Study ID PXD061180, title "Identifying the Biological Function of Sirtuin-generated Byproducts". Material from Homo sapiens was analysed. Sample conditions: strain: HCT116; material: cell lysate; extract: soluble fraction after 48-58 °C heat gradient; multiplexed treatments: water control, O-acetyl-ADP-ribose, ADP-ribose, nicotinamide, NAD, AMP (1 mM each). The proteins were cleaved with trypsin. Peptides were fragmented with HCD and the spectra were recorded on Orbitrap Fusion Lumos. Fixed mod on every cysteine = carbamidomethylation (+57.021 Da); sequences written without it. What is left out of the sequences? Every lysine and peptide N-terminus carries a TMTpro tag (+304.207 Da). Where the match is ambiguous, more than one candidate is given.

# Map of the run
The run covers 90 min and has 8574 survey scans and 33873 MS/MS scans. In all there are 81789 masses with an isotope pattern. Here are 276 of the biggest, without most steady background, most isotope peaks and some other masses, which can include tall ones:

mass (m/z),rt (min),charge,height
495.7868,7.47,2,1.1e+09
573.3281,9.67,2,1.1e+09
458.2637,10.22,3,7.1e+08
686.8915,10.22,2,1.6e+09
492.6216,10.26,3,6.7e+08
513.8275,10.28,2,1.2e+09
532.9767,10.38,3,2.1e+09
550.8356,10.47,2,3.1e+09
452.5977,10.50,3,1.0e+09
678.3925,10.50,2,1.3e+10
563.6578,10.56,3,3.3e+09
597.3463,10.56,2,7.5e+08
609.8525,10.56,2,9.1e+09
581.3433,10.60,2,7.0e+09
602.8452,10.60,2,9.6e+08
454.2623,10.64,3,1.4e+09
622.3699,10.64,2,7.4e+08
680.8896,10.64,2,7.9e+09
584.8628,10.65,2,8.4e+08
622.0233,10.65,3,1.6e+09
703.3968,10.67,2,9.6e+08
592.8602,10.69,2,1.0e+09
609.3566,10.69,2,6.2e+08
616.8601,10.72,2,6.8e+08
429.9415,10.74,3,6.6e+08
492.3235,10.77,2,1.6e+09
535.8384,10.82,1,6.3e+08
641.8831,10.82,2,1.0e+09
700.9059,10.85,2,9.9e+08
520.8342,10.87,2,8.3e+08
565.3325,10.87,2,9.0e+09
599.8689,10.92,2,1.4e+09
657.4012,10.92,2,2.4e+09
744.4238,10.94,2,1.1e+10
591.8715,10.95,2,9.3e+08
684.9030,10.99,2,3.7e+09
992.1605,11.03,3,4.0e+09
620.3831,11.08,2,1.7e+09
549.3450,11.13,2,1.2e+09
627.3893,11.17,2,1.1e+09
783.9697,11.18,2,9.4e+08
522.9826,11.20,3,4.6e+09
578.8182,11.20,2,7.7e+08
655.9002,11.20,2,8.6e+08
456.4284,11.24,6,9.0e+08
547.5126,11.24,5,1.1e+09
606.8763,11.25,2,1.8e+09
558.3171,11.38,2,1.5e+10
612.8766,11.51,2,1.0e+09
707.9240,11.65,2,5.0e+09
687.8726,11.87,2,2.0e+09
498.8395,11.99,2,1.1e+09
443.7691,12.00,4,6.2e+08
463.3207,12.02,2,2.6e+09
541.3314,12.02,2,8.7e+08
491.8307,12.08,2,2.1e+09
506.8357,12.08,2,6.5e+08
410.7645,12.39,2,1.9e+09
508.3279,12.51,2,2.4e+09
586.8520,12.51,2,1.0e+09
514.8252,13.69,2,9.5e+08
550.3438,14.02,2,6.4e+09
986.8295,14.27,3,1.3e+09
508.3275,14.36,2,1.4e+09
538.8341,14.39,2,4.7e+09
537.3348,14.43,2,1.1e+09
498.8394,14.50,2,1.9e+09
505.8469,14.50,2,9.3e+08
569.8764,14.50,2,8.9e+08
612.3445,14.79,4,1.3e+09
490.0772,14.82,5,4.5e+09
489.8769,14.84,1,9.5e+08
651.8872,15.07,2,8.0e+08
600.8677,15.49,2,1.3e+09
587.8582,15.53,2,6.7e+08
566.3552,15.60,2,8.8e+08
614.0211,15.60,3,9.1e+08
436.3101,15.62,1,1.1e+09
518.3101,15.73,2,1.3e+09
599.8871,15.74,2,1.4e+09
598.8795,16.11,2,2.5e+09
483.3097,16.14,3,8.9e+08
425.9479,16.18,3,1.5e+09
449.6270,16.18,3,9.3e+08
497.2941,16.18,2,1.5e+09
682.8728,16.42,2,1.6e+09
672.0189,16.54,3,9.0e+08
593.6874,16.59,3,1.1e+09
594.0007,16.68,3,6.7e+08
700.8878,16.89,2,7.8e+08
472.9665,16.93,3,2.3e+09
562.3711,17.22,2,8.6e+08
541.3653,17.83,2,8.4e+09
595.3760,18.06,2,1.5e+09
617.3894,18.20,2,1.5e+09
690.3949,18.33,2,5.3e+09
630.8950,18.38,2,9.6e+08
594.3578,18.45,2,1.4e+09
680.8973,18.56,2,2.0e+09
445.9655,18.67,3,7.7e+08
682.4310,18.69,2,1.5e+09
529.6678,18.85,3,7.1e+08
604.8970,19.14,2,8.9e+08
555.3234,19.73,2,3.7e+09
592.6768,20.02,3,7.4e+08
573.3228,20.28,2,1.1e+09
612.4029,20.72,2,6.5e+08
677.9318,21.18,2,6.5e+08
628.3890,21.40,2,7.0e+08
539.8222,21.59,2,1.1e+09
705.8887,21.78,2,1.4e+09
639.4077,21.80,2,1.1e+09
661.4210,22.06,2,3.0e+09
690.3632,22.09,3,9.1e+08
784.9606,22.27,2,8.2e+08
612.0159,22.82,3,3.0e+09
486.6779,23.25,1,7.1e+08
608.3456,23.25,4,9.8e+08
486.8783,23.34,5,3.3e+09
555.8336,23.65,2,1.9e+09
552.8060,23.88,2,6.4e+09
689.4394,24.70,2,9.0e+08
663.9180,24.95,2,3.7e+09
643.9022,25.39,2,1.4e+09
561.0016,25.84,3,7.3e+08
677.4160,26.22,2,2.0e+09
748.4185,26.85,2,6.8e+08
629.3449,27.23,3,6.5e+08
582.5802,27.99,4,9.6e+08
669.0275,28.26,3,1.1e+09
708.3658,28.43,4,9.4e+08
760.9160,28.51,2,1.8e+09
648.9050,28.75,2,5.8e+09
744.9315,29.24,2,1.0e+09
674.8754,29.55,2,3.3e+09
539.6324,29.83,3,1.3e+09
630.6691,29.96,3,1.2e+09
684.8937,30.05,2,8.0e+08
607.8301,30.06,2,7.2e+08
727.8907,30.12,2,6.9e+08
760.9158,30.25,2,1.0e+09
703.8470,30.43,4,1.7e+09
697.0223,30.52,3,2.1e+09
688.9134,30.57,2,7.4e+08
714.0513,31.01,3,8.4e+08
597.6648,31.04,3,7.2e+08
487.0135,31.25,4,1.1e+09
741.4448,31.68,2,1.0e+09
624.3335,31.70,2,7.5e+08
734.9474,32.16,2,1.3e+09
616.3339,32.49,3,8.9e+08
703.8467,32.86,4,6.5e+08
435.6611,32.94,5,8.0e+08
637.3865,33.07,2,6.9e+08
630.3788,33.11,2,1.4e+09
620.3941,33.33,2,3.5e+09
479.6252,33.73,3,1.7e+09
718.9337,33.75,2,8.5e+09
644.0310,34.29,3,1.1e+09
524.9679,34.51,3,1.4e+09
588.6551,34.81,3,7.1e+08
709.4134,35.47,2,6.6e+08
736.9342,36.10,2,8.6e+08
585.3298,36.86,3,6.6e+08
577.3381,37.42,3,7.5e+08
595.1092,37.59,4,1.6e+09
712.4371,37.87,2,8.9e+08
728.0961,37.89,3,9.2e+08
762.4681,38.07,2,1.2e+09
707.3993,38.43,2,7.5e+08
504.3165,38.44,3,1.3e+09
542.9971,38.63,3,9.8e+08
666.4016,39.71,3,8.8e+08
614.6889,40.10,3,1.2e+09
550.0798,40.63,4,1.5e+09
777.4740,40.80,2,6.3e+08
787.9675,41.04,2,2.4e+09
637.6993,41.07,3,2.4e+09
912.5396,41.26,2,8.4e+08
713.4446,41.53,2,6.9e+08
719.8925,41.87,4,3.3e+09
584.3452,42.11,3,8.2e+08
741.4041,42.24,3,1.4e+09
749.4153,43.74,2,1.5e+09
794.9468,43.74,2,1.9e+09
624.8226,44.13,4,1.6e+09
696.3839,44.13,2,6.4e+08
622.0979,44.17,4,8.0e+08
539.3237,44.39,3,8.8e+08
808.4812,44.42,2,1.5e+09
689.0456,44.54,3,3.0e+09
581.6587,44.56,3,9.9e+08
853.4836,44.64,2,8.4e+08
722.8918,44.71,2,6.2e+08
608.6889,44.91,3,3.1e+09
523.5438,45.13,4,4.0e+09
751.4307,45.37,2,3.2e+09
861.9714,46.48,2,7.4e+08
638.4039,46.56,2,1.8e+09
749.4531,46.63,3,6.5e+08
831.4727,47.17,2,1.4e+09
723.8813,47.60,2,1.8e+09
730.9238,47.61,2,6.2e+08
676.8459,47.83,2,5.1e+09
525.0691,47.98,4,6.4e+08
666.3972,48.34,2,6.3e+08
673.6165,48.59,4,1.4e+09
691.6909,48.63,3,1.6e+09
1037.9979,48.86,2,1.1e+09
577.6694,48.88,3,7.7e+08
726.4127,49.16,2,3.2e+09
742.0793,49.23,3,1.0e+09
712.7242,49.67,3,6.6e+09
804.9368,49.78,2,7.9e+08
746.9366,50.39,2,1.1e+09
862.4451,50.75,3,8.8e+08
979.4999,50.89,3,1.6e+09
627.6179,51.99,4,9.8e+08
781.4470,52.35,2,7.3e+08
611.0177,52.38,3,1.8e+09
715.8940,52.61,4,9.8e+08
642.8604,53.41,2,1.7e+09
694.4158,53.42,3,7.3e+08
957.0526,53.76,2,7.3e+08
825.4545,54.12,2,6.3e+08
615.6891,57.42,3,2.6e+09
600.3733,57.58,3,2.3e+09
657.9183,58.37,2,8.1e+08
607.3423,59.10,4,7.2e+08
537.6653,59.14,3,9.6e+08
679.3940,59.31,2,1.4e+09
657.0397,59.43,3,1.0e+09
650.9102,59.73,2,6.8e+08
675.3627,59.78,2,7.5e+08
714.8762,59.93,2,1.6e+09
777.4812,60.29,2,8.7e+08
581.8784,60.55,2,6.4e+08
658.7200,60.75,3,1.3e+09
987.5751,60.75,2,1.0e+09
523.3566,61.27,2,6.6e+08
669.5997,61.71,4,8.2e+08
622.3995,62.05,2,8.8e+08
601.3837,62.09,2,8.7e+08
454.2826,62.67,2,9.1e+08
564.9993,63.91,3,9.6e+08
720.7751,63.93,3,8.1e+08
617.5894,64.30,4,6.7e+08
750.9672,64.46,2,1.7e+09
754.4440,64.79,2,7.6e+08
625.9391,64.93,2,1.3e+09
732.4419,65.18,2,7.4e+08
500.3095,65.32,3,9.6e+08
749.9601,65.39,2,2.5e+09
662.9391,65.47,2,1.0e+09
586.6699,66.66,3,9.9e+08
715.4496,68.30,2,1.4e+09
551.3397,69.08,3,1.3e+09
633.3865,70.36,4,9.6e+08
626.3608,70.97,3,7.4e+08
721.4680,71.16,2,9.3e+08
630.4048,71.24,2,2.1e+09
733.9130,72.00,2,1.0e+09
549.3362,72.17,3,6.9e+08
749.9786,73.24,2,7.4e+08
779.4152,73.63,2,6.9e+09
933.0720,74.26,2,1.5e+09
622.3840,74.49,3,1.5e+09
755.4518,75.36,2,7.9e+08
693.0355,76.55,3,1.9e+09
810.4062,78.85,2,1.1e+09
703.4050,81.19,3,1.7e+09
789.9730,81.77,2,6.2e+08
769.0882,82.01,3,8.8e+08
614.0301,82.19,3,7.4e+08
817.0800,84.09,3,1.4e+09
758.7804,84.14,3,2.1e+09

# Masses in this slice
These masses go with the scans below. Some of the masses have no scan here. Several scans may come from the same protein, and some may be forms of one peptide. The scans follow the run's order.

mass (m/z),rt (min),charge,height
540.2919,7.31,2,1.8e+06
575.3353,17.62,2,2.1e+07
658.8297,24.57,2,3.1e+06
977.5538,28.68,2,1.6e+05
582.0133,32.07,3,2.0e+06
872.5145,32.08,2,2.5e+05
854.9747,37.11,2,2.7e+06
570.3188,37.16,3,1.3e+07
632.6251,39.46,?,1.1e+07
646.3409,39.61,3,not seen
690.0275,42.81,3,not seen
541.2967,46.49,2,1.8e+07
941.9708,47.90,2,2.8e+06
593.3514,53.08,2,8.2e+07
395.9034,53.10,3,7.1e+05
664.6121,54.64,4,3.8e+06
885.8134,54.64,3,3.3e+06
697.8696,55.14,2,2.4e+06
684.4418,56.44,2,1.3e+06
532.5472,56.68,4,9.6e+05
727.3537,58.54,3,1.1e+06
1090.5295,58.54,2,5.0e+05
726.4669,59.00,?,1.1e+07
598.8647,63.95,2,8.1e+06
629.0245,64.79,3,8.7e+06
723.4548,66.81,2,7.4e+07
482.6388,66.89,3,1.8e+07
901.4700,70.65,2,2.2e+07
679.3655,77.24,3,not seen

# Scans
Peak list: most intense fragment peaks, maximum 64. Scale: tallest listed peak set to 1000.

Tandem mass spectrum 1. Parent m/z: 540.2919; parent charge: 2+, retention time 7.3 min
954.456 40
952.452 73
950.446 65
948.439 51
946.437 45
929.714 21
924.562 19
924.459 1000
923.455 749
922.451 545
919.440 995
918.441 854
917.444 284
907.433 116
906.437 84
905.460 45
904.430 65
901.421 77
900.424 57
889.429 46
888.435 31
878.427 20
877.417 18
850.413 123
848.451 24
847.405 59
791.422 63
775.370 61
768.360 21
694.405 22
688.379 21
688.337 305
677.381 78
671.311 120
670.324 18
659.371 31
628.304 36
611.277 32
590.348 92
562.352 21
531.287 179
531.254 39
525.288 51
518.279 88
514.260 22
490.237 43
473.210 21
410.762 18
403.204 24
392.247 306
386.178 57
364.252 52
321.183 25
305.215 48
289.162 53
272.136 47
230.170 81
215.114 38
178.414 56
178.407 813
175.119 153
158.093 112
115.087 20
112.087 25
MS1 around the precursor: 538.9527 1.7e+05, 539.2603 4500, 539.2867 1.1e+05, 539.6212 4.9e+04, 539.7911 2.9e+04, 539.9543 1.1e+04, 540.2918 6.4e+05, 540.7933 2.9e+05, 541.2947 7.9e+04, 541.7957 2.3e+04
Ion assignments: 175.119 is y1 | 289.162 is y3 | 403.204 is y4 | 490.237 is y5 | 688.337 is y7 | 392.247 is b1 | 590.348 is b3 | 677.381 is b4 | 791.422 is b5 | 848.451 is b6 | 905.460 is b7 | 158.093 is y1-NH3 | 215.114 is y2-NH3 | 272.136 is y3-NH3 | 386.178 is y4-NH3 | 473.210 is y5-NH3 | 670.324 is y7-H2O | 671.311 is y7-NH3 | 659.371 is b4-H2O | 888.435 is b7-NH3 | 364.252 is a1 | 562.352 is a3 | 531.287 is parent-H2O++ | 112.087 is R-NH3 immonium | 305.215 is intact tag
Peptide: SPTSNGGR
ID confidence: 99%
Protein: Lipolysis-stimulated lipoprotein receptor (LSR, Q86X29)

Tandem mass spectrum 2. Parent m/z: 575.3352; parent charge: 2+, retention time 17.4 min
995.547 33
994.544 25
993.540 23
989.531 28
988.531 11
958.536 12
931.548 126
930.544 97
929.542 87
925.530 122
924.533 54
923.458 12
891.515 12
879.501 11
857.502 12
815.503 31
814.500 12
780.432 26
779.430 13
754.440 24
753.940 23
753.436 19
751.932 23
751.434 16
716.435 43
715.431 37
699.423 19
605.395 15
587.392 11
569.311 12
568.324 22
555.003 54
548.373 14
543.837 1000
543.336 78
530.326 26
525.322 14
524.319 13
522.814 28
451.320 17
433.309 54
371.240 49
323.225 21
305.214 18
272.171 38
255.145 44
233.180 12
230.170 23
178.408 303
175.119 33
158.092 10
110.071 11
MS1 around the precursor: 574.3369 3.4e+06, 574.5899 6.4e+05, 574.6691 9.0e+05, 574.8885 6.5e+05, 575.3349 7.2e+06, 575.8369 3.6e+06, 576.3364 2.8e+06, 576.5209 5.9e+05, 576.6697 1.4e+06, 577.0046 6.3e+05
Ion assignments: 175.119 is y1 | 272.171 is y2 | 371.240 is y3 | 779.430 is b4 | 158.092 is y1-NH3 | 255.145 is y2-NH3 | 715.431 is b4-CH4SO | 814.500 is b5-CH4SO | 751.434 is a4 | 543.336 is parent-CH4SO++ | 305.214 is intact tag
Peptide: M(ox)VVEVPR
ID confidence: 50%
Other candidates: something else - 50%
Protein: Inorganic pyrophosphatase (PPA1, Q15181), if the peptide is right

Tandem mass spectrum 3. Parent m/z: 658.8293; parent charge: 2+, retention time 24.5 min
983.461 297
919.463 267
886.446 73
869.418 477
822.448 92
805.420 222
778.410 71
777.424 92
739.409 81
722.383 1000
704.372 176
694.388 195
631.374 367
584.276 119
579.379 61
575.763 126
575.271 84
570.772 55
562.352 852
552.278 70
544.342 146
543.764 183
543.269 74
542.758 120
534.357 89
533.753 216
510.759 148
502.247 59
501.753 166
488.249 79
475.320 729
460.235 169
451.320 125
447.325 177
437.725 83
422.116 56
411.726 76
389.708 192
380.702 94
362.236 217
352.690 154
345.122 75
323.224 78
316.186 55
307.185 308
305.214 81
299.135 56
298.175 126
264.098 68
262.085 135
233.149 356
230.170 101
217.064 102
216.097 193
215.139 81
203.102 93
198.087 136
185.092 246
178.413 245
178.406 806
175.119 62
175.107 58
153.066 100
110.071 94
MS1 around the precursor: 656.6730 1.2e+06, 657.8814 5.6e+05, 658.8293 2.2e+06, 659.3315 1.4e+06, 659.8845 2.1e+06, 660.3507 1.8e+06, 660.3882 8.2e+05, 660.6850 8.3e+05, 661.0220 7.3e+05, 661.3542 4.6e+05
Ion assignments: 233.149 is y2 | 362.236 is b1 | 475.320 is b2 | 562.352 is b3 | 722.383 is b4 | 869.418 is b5 | 983.461 is b6 | 215.139 is y2-H2O | 316.186 is y3-H2O | 544.342 is b3-H2O | 704.372 is b4-H2O | 805.420 is b5-CH4SO | 919.463 is b6-CH4SO | 447.325 is a2 | 534.357 is a3 | 694.388 is a4 | 422.116 is internal CM(ox)N | 305.214 is intact tag
Peptide: GISCM(ox)NTTL
ID confidence: 99%
Protein: Inorganic pyrophosphatase (PPA1, Q15181)

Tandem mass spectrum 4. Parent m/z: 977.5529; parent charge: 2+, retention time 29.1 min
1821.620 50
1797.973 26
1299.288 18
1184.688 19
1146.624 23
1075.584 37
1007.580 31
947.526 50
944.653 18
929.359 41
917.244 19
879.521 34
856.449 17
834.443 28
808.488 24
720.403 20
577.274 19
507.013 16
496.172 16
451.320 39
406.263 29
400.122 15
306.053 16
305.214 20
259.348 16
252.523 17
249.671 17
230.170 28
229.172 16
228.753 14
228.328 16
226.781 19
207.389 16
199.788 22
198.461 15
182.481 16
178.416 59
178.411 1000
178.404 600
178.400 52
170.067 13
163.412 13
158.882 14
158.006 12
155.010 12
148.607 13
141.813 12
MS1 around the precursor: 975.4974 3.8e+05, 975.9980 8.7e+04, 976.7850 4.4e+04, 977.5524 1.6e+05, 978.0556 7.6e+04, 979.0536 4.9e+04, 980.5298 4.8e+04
Ion assignments: 451.320 is y1 | 808.488 is y5 | 879.521 is y6 | 1007.580 is y7 | 406.263 is b1 | 720.403 is b3 | 834.443 is b4 | 947.526 is b5 | 1075.584 is b6 | 1146.624 is b7 | 305.214 is intact tag
Peptide: TWQNIQAAGTQK
ID confidence: 90%
Protein: Deoxyguanosine kinase, mitochondrial (DGUOK, Q16854)

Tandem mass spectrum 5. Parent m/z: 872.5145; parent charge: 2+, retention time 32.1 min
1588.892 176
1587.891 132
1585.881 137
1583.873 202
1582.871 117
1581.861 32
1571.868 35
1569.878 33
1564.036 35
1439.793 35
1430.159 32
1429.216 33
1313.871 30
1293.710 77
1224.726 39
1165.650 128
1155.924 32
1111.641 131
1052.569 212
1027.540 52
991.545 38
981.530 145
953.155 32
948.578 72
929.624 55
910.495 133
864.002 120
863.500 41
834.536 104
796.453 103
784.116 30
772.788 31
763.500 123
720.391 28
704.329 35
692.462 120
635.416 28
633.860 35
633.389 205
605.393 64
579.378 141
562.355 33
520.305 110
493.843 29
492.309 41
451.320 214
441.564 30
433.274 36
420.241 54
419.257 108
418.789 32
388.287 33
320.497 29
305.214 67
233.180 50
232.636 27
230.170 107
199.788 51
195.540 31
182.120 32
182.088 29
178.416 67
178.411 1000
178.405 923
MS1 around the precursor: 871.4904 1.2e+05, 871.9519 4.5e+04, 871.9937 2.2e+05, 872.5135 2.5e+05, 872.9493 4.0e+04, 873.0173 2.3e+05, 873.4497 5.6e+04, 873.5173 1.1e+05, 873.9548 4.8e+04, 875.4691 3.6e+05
Ion assignments: 451.320 is y1 | 579.378 is y2 | 692.462 is y3 | 763.500 is y4 | 834.536 is y5 | 948.578 is y6 | 1111.641 is y7 | 1224.726 is y8 | 419.257 is b1 | 520.305 is b2 | 633.389 is b3 | 796.453 is b4 | 910.495 is b5 | 981.530 is b6 | 1052.569 is b7 | 1165.650 is b8 | 1293.710 is b9 | 562.355 is y2-NH3 | 492.309 is a2 | 605.393 is a3 | 864.002 is parent-NH3++ | 305.214 is intact tag
Peptide: NTIYNAAIQK
ID confidence: 99%
Protein: Protein arginine N-methyltransferase 9 (PRMT9, Q6P2P2)

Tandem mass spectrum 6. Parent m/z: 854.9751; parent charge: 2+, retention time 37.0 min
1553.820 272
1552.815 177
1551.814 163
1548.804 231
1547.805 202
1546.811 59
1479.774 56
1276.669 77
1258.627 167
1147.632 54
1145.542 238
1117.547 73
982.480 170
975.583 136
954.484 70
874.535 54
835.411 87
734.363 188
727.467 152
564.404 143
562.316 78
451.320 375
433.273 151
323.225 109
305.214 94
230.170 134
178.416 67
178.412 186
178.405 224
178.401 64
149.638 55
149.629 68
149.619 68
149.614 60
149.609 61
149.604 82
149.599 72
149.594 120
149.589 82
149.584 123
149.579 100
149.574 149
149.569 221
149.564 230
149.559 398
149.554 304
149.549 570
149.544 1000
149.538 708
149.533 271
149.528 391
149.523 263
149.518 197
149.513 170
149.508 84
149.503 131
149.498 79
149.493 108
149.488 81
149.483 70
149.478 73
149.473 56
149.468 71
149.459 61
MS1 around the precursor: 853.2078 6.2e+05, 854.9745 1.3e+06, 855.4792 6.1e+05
Ion assignments: 451.320 is y1 | 564.404 is y2 | 727.467 is y3 | 874.535 is y4 | 975.583 is y5 | 1147.632 is y7 | 1276.669 is y8 | 433.273 is b1 | 562.316 is b2 | 734.363 is b4 | 835.411 is b5 | 982.480 is b6 | 1145.542 is b7 | 1258.627 is b8 | 954.484 is a6 | 1117.547 is a7 | 305.214 is intact tag
Peptide: QEGDTFYIK
ID confidence: 99%
Protein: Cellular retinoic acid-binding protein 2 (CRABP2, P29373)

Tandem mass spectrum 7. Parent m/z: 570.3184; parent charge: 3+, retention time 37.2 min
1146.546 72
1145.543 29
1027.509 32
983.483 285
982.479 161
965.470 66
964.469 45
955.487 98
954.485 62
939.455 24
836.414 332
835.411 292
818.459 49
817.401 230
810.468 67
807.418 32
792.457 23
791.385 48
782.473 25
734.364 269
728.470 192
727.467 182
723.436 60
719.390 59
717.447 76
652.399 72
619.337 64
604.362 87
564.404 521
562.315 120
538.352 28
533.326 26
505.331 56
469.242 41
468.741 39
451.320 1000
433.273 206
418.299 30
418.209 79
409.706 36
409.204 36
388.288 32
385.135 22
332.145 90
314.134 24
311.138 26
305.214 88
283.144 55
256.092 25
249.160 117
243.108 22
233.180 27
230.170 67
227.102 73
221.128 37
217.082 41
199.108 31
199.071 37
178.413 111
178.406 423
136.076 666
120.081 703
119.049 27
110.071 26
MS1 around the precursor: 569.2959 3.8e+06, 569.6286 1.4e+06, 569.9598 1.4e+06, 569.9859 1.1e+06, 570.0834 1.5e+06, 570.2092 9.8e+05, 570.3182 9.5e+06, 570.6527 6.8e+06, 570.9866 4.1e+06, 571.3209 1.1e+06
The same neutral mass as scan 6, at another charge and at about the same time. Shared peaks include that scan's b2, b4, b5, b6, b7, y1, y2 and y3.
Ion assignments: 451.320 is y1 | 564.404 is y2 | 727.467 is y3 | 433.273 is b1 | 562.315 is b2 | 619.337 is b3 | 734.364 is b4 | 835.411 is b5 | 982.479 is b6 | 1145.543 is b7 | 817.401 is b5-H2O | 964.469 is b6-H2O | 807.418 is a5 | 954.485 is a6 | 199.071 is internal DT-H2O | 217.082 is internal DT | 283.144 is internal FY-CO | 311.138 is internal FY | 120.081 is F immonium | 136.076 is Y immonium | 305.214 is intact tag
Peptide: QEGDTFYIK
ID confidence: 99%
Protein: Cellular retinoic acid-binding protein 2 (CRABP2, P29373)

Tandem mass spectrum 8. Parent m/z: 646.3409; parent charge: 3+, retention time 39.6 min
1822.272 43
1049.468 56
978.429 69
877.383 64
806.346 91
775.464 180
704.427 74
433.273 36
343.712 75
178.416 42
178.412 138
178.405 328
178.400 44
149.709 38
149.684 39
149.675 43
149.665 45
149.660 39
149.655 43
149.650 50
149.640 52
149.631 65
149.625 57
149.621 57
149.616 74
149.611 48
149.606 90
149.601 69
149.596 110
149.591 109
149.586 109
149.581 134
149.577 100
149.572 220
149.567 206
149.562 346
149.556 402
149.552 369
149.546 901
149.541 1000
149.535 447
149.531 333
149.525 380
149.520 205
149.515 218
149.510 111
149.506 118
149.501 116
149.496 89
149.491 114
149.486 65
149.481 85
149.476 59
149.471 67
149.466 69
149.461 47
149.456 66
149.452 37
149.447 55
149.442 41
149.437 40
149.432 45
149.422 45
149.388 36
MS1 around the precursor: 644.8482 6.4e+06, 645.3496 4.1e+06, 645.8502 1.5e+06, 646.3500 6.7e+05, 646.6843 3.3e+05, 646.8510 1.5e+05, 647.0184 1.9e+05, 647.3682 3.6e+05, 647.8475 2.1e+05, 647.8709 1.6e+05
Ion assignments: 806.346 is y7 | 877.383 is y8 | 978.429 is y9 | 1049.468 is y10 | 433.273 is b1 | 704.427 is b4 | 775.464 is b5
Peptide: QLTGALATACGDDAIR
ID confidence: 75%
Other candidates: something else - 25%
Protein: Probable cytosolic iron-sulfur protein assembly protein CIAO1 (CIAO1, O76071), if the peptide is right

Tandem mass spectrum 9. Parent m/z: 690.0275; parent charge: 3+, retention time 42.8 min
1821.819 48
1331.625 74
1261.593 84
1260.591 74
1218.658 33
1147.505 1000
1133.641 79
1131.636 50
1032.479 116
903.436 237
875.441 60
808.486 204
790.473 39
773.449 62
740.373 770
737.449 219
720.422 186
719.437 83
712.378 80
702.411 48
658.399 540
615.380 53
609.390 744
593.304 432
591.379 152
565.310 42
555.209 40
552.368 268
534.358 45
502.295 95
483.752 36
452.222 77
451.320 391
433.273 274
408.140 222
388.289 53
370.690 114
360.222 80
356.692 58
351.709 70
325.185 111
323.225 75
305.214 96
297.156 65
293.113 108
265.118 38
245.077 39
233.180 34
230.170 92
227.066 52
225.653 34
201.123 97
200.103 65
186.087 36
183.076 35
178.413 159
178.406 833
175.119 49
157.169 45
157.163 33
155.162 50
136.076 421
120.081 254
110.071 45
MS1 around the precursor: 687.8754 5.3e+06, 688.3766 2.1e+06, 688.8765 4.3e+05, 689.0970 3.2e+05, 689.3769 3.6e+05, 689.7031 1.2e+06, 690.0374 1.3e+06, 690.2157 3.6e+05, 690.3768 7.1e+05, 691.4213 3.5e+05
Ion assignments: 451.320 is y1 | 552.368 is y2 | 609.390 is y3 | 737.449 is y4 | 808.486 is y5 | 433.273 is b1 | 593.304 is b2 | 740.373 is b3 | 903.436 is b4 | 1032.479 is b5 | 1147.505 is b6 | 1260.591 is b7 | 1331.625 is b8 | 534.358 is y2-H2O | 591.379 is y3-H2O | 719.437 is y4-H2O | 720.422 is y4-NH3 | 360.222 is y4-H2O++ | 790.473 is y5-H2O | 565.310 is a2 | 712.378 is a3 | 875.441 is a4 | 186.087 is internal QG | 200.103 is internal AQ | 227.066 is internal ED-H2O | 245.077 is internal ED | 265.118 is internal YE-CO | 293.113 is internal YE | 408.140 is internal YED | 555.209 is internal FYED | 120.081 is F immonium | 136.076 is Y immonium | 305.214 is intact tag | 1261.593 is b7 isotope
Peptide: QCFYEDIAQGTK
ID confidence: 99%
Protein: Transmembrane emp24 domain-containing protein 7 (TMED7, Q9Y3B3) (or a close relative)

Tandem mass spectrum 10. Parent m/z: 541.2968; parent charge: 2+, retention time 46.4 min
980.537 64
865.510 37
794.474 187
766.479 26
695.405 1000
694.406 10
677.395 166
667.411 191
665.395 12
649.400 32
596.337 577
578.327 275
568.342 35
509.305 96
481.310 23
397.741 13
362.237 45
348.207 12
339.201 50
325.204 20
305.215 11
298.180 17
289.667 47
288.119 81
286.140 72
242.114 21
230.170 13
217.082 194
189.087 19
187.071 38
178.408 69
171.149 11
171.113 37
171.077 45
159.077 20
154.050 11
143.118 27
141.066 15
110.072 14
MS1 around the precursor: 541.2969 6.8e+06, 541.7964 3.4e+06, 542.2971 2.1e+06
Ion assignments: no assignments
Peptide: no peptide assigned

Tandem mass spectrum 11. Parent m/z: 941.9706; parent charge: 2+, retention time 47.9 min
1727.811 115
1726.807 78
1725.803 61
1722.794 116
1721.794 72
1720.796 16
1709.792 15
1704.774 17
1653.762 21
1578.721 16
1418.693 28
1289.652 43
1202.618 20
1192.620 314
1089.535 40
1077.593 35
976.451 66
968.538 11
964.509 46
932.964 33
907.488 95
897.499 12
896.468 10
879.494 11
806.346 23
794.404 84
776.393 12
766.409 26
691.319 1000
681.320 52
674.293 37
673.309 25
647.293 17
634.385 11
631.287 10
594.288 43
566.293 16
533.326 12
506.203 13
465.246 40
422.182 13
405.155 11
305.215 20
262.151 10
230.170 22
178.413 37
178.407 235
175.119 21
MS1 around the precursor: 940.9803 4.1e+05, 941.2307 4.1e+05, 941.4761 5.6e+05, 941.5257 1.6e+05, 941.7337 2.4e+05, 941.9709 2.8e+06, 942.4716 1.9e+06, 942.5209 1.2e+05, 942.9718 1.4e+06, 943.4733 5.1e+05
Ion assignments: 175.119 is y1 | 262.151 is y2 | 422.182 is y3 | 691.319 is y6 | 806.346 is y7 | 976.451 is y9 | 1089.535 is y10 | 1202.618 is y11 | 1418.693 is y13 | 465.246 is b1 | 594.288 is b2 | 681.320 is b3 | 794.404 is b4 | 907.488 is b5 | 964.509 is b6 | 1077.593 is b7 | 1192.620 is b8 | 405.155 is y3-NH3 | 506.203 is y4-NH3 | 673.309 is y6-H2O | 674.293 is y6-NH3 | 776.393 is b4-H2O | 566.293 is a2 | 766.409 is a4 | 879.494 is a5 | 932.964 is parent-H2O++ | 305.215 is intact tag
Peptide: CESLLGLDPATCSR
ID confidence: 99%
Protein: Protein FAM91A1 (FAM91A1, Q658Y4)

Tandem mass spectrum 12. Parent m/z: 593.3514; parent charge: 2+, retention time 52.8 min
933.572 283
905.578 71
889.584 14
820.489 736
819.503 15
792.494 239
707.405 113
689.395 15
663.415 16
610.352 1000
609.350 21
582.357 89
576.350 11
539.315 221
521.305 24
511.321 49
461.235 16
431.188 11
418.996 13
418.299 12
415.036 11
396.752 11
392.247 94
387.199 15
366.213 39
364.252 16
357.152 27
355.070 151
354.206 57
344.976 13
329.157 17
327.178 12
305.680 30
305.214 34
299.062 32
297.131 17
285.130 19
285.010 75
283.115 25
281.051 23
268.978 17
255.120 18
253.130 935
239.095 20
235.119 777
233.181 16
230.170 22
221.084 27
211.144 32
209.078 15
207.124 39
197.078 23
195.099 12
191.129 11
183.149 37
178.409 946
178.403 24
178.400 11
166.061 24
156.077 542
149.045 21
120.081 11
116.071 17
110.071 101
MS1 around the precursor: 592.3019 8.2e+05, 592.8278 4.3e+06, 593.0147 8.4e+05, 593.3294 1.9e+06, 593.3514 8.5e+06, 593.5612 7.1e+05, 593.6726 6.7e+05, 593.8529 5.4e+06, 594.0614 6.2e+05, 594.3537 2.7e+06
Ion assignments: 156.077 is y1 | 253.130 is y2 | 366.213 is y3 | 576.350 is y5 | 392.247 is b1 | 539.315 is b2 | 610.352 is b3 | 707.405 is b4 | 820.489 is b5 | 933.572 is b6 | 235.119 is y2-H2O | 521.305 is b2-H2O | 689.395 is b4-H2O | 364.252 is a1 | 511.321 is a2 | 582.357 is a3 | 792.494 is a5 | 905.578 is a6 | 183.149 is internal PI-CO | 211.144 is internal PI | 110.071 is H immonium | 120.081 is F immonium | 305.214 is intact tag
Peptide: SFAPILPH
ID confidence: 99%
Protein: Isoleucine--tRNA ligase, mitochondrial (IARS2, Q9NSE4)

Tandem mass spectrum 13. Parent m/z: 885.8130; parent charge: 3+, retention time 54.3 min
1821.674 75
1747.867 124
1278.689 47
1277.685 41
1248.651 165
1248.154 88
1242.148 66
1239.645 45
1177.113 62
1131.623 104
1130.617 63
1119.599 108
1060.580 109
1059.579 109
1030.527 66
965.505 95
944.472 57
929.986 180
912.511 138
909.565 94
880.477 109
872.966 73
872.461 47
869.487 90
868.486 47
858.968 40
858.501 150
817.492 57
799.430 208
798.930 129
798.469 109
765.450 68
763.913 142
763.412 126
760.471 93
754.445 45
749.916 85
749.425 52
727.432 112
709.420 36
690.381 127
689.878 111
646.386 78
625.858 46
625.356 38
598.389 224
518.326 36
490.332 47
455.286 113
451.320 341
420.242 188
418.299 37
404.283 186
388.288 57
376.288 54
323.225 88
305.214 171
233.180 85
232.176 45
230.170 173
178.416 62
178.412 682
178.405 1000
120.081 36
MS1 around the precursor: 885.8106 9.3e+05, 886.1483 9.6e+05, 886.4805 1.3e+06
Ion assignments: 451.320 is y1 | 598.389 is y2 | 727.432 is y3 | 798.469 is y4 | 912.511 is y5 | 1059.579 is y6 | 1130.617 is y7 | 1277.685 is y8 | 420.242 is b1 | 909.565 is b3 | 455.286 is b3++ | 625.356 is b6++ | 689.878 is b7++ | 763.412 is b8++ | 798.930 is b9++ | 872.461 is b10++ | 709.420 is y3-H2O | 120.081 is F immonium | 305.214 is intact tag | 625.858 is b6++ isotope | 690.381 is b7++ isotope | 763.913 is b8++ isotope | 799.430 is b9++ isotope | 872.966 is b10++ isotope | 1060.580 is y6 isotope | 1278.689 is y8 isotope
Peptide: DGKPENEFAFNAEFK
ID confidence: 99%
Protein: Inorganic pyrophosphatase (PPA1, Q15181)

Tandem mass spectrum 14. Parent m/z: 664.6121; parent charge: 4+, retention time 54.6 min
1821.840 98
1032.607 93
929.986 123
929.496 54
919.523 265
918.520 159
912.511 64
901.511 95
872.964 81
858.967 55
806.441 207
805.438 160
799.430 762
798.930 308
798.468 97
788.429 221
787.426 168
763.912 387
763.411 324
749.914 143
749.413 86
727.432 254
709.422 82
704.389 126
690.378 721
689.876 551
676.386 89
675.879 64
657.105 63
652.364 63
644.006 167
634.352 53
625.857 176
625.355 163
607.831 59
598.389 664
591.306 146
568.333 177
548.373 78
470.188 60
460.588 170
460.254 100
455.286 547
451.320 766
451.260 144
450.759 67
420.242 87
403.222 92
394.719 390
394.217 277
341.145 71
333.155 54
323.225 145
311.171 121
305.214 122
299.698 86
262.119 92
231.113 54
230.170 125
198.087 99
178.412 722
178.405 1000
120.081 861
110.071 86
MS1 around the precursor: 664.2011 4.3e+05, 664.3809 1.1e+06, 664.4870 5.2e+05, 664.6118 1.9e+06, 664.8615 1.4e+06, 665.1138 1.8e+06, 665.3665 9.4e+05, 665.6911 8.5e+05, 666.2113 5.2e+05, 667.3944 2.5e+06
The same neutral mass as scan 13, in a different charge state and at about the same time. Shared peaks include scan 13's b7++, b8++, b9++, y1, y2, y3, y4 and y5.
Ion assignments: 451.320 is y1 | 598.389 is y2 | 299.698 is y2++ | 727.432 is y3 | 798.468 is y4 | 912.511 is y5 | 420.242 is b1 | 455.286 is b3++ | 568.333 is b5++ | 625.355 is b6++ | 689.876 is b7++ | 763.411 is b8++ | 798.930 is b9++ | 709.422 is y3-H2O | 333.155 is internal AFN | 341.145 is internal PEN | 470.188 is internal PENE | 120.081 is F immonium | 305.214 is intact tag | 625.857 is b6++ isotope | 690.378 is b7++ isotope | 763.912 is b8++ isotope
Peptide: DGKPENEFAFNAEFK
ID confidence: 99%
Protein: Inorganic pyrophosphatase (PPA1, Q15181)

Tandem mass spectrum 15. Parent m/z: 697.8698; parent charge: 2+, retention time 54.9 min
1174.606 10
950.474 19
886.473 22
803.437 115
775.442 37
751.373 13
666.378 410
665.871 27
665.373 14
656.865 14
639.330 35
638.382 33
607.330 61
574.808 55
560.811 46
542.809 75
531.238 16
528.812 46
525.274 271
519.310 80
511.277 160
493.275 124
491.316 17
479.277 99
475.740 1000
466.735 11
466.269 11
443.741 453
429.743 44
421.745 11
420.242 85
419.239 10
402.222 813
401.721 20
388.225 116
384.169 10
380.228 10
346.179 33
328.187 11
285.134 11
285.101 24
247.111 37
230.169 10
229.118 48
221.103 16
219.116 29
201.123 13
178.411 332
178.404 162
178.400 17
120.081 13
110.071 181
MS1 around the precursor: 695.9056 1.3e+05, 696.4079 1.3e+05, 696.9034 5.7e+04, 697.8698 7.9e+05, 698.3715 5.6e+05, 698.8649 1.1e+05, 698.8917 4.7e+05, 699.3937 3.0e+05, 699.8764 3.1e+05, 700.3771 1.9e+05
Ion assignments: 420.242 is b1 | 519.310 is b2 | 666.378 is b3 | 803.437 is b4 | 402.222 is b4++ | 950.474 is b5 | 475.740 is b5++ | 525.274 is b6++ | 574.808 is b7++ | 639.330 is b8++ | 229.118 is y2-H2O | 328.187 is y3-H2O | 886.473 is b5-CH4SO | 466.735 is b5-H2O++ | 491.316 is a2 | 638.382 is a3 | 775.442 is a4 | 665.871 is parent-CH4SO++ | 219.116 is internal M(ox)V-CO | 247.111 is internal M(ox)V | 285.101 is internal HM(ox) | 285.134 is internal FH | 346.179 is internal M(ox)VV | 384.169 is internal HM(ox)V | 531.238 is internal VFHM(ox) | 110.071 is H immonium | 120.081 is F immonium
Peptide: DVFHM(ox)VVEV
ID confidence: 99%
Protein: Inorganic pyrophosphatase (PPA1, Q15181)

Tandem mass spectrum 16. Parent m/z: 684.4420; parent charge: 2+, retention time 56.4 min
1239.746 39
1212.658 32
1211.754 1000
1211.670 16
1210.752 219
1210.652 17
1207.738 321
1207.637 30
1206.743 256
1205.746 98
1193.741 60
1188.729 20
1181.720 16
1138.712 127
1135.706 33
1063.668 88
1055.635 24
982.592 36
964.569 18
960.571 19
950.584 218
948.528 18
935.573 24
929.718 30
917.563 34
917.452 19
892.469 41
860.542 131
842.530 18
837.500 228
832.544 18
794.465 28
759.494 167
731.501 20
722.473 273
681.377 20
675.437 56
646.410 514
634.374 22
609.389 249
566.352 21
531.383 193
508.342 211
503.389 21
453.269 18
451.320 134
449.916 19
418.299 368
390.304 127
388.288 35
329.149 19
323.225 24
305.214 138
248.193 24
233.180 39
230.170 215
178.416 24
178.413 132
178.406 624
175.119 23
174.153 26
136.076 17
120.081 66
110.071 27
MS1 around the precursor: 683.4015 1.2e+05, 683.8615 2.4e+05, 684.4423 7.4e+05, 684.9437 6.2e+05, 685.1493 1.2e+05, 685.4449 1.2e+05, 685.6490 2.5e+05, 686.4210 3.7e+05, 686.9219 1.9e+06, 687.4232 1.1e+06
Ion assignments: 451.320 is y1 | 508.342 is y2 | 609.389 is y3 | 722.473 is y4 | 837.500 is y5 | 950.584 is y6 | 418.299 is b1 | 531.383 is b2 | 646.410 is b3 | 759.494 is b4 | 860.542 is b5 | 917.563 is b6 | 842.530 is b5-H2O | 390.304 is a1 | 503.389 is a2 | 731.501 is a4 | 832.544 is a5 | 675.437 is parent-H2O++ | 305.214 is intact tag
Peptide: LLDLTGK
ID confidence: 60%
Other candidates: LLLDTGK - 10%; something else - 30%
These differ by one swap of neighbours.

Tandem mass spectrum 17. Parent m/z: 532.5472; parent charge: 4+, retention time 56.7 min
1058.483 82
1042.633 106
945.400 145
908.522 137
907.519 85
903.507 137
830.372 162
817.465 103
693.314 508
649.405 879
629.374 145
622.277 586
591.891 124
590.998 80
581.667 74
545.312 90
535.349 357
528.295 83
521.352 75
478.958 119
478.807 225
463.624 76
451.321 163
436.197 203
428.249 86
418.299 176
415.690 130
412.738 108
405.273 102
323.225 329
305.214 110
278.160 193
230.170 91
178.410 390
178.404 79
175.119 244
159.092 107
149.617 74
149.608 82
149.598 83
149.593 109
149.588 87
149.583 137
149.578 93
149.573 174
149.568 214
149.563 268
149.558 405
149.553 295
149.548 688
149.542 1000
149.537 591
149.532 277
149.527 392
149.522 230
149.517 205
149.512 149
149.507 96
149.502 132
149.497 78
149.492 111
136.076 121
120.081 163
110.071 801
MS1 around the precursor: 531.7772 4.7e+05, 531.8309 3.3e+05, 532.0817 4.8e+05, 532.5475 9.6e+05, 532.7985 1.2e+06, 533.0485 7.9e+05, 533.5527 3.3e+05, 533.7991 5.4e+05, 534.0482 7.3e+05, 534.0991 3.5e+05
Ion assignments: no assignments
Peptide: unassigned

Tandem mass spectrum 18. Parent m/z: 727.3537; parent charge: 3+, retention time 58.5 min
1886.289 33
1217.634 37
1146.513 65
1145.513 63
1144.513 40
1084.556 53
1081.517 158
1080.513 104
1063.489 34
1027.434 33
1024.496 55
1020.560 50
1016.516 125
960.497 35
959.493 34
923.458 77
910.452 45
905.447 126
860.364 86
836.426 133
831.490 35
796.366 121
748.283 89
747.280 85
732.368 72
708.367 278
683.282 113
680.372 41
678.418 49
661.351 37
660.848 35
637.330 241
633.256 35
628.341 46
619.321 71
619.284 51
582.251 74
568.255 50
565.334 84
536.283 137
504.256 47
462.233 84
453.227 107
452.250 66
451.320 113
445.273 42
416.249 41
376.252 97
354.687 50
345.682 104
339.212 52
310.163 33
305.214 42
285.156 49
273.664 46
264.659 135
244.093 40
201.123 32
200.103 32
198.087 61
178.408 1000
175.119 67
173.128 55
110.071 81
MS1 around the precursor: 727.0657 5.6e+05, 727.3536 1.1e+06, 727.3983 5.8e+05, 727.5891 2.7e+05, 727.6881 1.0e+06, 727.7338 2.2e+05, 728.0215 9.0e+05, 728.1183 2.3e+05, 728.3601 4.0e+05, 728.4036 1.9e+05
Ion assignments: 175.119 is y1 | 747.280 is y5 | 860.364 is y6 | 1144.513 is y9 | 376.252 is b1 | 536.283 is b2 | 637.330 is b3 | 708.367 is b4 | 836.426 is b5 | 923.458 is b6 | 568.255 is y4-CH4SO | 683.282 is y5-CH4SO | 796.366 is y6-CH4SO | 1080.513 is y9-CH4SO | 619.321 is b3-H2O | 905.447 is b6-H2O | 680.372 is a4 | 285.156 is internal LGN | 305.214 is intact tag
Peptide: ACTAQSLGNLLDM(ox)M(ox)YR
ID confidence: 99%
Protein: Deoxyguanosine kinase, mitochondrial (DGUOK, Q16854)

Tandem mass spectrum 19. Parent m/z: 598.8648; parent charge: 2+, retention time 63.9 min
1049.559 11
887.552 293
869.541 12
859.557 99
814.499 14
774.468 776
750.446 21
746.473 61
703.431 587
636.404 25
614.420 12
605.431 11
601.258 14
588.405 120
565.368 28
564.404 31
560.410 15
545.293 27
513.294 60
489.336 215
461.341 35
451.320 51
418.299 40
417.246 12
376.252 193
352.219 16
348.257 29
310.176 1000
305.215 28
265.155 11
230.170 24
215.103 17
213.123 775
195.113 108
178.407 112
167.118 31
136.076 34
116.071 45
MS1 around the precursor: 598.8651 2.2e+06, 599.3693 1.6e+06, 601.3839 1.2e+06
Ion assignments: 116.071 is y1 | 213.123 is y2 | 310.176 is y3 | 376.252 is b1 | 489.336 is b2 | 588.405 is b3 | 703.431 is b4 | 774.468 is b5 | 887.552 is b6 | 195.113 is y2-H2O | 869.541 is b6-H2O | 348.257 is a1 | 461.341 is a2 | 560.410 is a3 | 746.473 is a5 | 859.557 is a6 | 215.103 is internal VD | 305.215 is intact tag
Peptide: AIVDALPPP
ID confidence: 99%
Protein: Inorganic pyrophosphatase (PPA1, Q15181)

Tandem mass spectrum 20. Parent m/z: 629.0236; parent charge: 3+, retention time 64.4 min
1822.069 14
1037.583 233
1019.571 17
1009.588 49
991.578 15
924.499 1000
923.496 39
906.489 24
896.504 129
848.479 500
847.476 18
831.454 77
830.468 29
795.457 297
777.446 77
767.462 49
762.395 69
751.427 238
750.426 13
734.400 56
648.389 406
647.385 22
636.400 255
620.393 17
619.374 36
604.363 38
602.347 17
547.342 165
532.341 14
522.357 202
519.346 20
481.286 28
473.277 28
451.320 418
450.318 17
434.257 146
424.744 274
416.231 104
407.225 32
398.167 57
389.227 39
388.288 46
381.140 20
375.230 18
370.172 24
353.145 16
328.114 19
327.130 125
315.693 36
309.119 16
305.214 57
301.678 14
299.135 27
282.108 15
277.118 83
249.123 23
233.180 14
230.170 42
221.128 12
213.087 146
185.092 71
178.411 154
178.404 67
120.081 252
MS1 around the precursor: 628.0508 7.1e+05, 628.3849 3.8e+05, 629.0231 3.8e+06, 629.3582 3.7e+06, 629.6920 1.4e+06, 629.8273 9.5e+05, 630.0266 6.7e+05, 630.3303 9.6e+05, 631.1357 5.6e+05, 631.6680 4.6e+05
Ion assignments: 451.320 is y1 | 522.357 is y2 | 636.400 is y3 | 751.427 is y4 | 848.479 is y5 | 424.744 is y5++ | 481.286 is y6++ | 434.257 is b1 | 547.342 is b2 | 648.389 is b3 | 795.457 is b4 | 924.499 is b5 | 1037.583 is b6 | 619.374 is y3-NH3 | 734.400 is y4-NH3 | 830.468 is y5-H2O | 831.454 is y5-NH3 | 416.231 is y5-NH3++ | 777.446 is b4-H2O | 906.489 is b5-H2O | 1019.571 is b6-H2O | 519.346 is a2 | 620.393 is a3 | 767.462 is a4 | 896.504 is a5 | 1009.588 is a6 | 185.092 is internal PD-CO | 213.087 is internal PD | 221.128 is internal TF-CO | 249.123 is internal TF | 277.118 is internal FE | 327.130 is internal PDN | 398.167 is internal PDNA | 120.081 is F immonium | 305.214 is intact tag
Peptide: EITFELPDNAK
ID confidence: 95%
Protein: Transmembrane emp24 domain-containing protein 7 (TMED7, Q9Y3B3) (or a close relative)

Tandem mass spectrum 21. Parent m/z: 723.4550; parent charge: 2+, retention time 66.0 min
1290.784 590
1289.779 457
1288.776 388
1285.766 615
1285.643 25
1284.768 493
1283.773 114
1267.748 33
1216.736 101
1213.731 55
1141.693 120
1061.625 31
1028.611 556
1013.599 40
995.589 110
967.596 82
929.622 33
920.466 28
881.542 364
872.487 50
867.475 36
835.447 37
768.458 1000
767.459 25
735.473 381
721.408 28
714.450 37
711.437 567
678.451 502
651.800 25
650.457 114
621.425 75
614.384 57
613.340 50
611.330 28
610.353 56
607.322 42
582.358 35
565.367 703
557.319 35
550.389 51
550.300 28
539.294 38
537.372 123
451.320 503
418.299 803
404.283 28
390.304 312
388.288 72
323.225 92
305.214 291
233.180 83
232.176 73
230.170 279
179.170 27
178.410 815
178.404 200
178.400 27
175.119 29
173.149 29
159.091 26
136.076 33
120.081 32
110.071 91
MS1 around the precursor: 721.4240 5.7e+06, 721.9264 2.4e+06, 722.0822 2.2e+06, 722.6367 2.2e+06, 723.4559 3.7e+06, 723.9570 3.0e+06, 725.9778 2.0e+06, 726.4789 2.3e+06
Ion assignments: 451.320 is y1 | 614.384 is y2 | 711.437 is y3 | 768.458 is y4 | 881.542 is y5 | 1028.611 is y6 | 418.299 is b1 | 565.367 is b2 | 678.451 is b3 | 735.473 is b4 | 995.589 is b6 | 390.304 is a1 | 537.372 is a2 | 650.457 is a3 | 967.596 is a6 | 714.450 is parent-H2O++ | 120.081 is F immonium | 136.076 is Y immonium | 305.214 is intact tag
Peptide: LFLGPYK
ID confidence: 99%
Protein: Protein O-GlcNAcase (OGA, O60502)

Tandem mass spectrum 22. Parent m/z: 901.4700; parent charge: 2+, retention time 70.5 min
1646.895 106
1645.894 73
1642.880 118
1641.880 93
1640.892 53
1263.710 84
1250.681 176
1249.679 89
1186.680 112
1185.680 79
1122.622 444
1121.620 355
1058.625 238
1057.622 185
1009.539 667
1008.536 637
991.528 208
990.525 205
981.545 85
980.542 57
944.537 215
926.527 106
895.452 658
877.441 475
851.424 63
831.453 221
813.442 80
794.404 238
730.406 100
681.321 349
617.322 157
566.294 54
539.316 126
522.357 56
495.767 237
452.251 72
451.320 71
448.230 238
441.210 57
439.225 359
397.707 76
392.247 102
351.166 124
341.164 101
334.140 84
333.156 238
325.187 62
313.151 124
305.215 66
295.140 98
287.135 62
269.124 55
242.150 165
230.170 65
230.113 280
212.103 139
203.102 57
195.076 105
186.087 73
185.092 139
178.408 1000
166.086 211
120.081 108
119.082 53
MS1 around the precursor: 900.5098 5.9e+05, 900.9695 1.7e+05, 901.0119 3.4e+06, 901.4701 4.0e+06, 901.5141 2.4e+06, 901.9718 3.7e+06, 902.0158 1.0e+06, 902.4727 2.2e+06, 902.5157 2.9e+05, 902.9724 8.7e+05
Ion assignments: no assignments
Peptide: not identified

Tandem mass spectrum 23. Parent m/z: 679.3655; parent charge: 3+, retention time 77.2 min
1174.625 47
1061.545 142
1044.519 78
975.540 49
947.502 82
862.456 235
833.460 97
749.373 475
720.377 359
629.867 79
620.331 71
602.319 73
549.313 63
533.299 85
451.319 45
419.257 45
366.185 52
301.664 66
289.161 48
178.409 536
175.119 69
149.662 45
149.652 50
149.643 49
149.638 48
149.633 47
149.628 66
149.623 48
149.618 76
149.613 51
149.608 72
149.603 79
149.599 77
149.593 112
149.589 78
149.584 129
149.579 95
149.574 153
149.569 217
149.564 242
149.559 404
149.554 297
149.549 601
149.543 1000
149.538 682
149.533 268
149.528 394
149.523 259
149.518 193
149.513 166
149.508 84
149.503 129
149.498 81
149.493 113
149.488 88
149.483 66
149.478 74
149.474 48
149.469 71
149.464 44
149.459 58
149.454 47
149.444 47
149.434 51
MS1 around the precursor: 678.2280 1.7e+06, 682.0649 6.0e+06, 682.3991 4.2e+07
Ion assignments: 175.119 is y1 | 289.161 is y2 | 549.313 is y4 | 720.377 is y6 | 833.460 is y7 | 947.502 is y8 | 1061.545 is y9 | 1174.625 is y10 | 419.257 is b1 | 533.299 is b2 | 620.331 is b3 | 749.373 is b4 | 862.456 is b5 | 975.540 is b6 | 1044.519 is y9-NH3 | 602.319 is b3-H2O
Peptide: NNSELLNNLGNFINR
ID confidence: 99%
Protein: Methionine--tRNA ligase, cytoplasmic (MARS1, P56192)

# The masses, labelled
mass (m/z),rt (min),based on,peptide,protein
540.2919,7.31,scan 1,SPTSNGGR,LSR
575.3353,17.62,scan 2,M(ox)VVEVPR (uncertain),"PPA1, if the peptide is right"
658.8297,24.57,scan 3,GISCM(ox)NTTL,PPA1
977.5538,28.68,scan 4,TWQNIQAAGTQK,DGUOK
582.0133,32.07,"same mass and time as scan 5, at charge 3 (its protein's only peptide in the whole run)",NTIYNAAIQK,PRMT9 (rests on one peptide)
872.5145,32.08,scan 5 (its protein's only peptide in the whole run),NTIYNAAIQK,PRMT9 (rests on one peptide)
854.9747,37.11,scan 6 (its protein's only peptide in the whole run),QEGDTFYIK,CRABP2 (rests on one peptide)
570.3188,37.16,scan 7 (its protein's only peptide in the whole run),QEGDTFYIK,CRABP2 (rests on one peptide)
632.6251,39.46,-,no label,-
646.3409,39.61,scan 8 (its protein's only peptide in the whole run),QLTGALATACGDDAIR (uncertain),"CIAO1, if the peptide is right (rests on one peptide)"
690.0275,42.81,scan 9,QCFYEDIAQGTK,TMED7 (or a close relative)
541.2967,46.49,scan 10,no label,-
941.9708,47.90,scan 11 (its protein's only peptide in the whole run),CESLLGLDPATCSR,FAM91A1 (rests on one peptide)
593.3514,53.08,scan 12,SFAPILPH,IARS2
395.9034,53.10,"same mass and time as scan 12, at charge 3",SFAPILPH,IARS2
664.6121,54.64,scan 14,DGKPENEFAFNAEFK,PPA1
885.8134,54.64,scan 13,DGKPENEFAFNAEFK,PPA1
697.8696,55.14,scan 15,DVFHM(ox)VVEV,PPA1
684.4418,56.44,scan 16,LLDLTGK (uncertain),-
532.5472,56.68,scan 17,no label,-
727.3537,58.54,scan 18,ACTAQSLGNLLDM(ox)M(ox)YR,DGUOK
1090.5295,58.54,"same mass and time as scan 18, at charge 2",ACTAQSLGNLLDM(ox)M(ox)YR,DGUOK
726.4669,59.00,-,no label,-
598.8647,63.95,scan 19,AIVDALPPP,PPA1
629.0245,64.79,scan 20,EITFELPDNAK,TMED7 (or a close relative)
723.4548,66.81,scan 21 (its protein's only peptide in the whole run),LFLGPYK,OGA (rests on one peptide)
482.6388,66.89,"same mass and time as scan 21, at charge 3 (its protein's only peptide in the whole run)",LFLGPYK,OGA (rests on one peptide)
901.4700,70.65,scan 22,no label,-
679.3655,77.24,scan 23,NNSELLNNLGNFINR,MARS1

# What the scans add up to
- Scans 3, 13, 14, 15 and 19: 4 peptides of Inorganic pyrophosphatase (PPA1, Q15181). These scans cover residues 42-50, 197-211, 239-247 and 261-269 of its 289 residues. Scan 2 may belong here too.
- Scans 4 and 18: 2 peptides of Deoxyguanosine kinase, mitochondrial (DGUOK, Q16854). These scans cover residues 74-101 of its 277 residues.
- Scans 9 and 20: 2 peptides of Transmembrane emp24 domain-containing protein 7 (TMED7, Q9Y3B3). These scans cover residues 36-58 of its 224 residues. Each could also come from a close relative.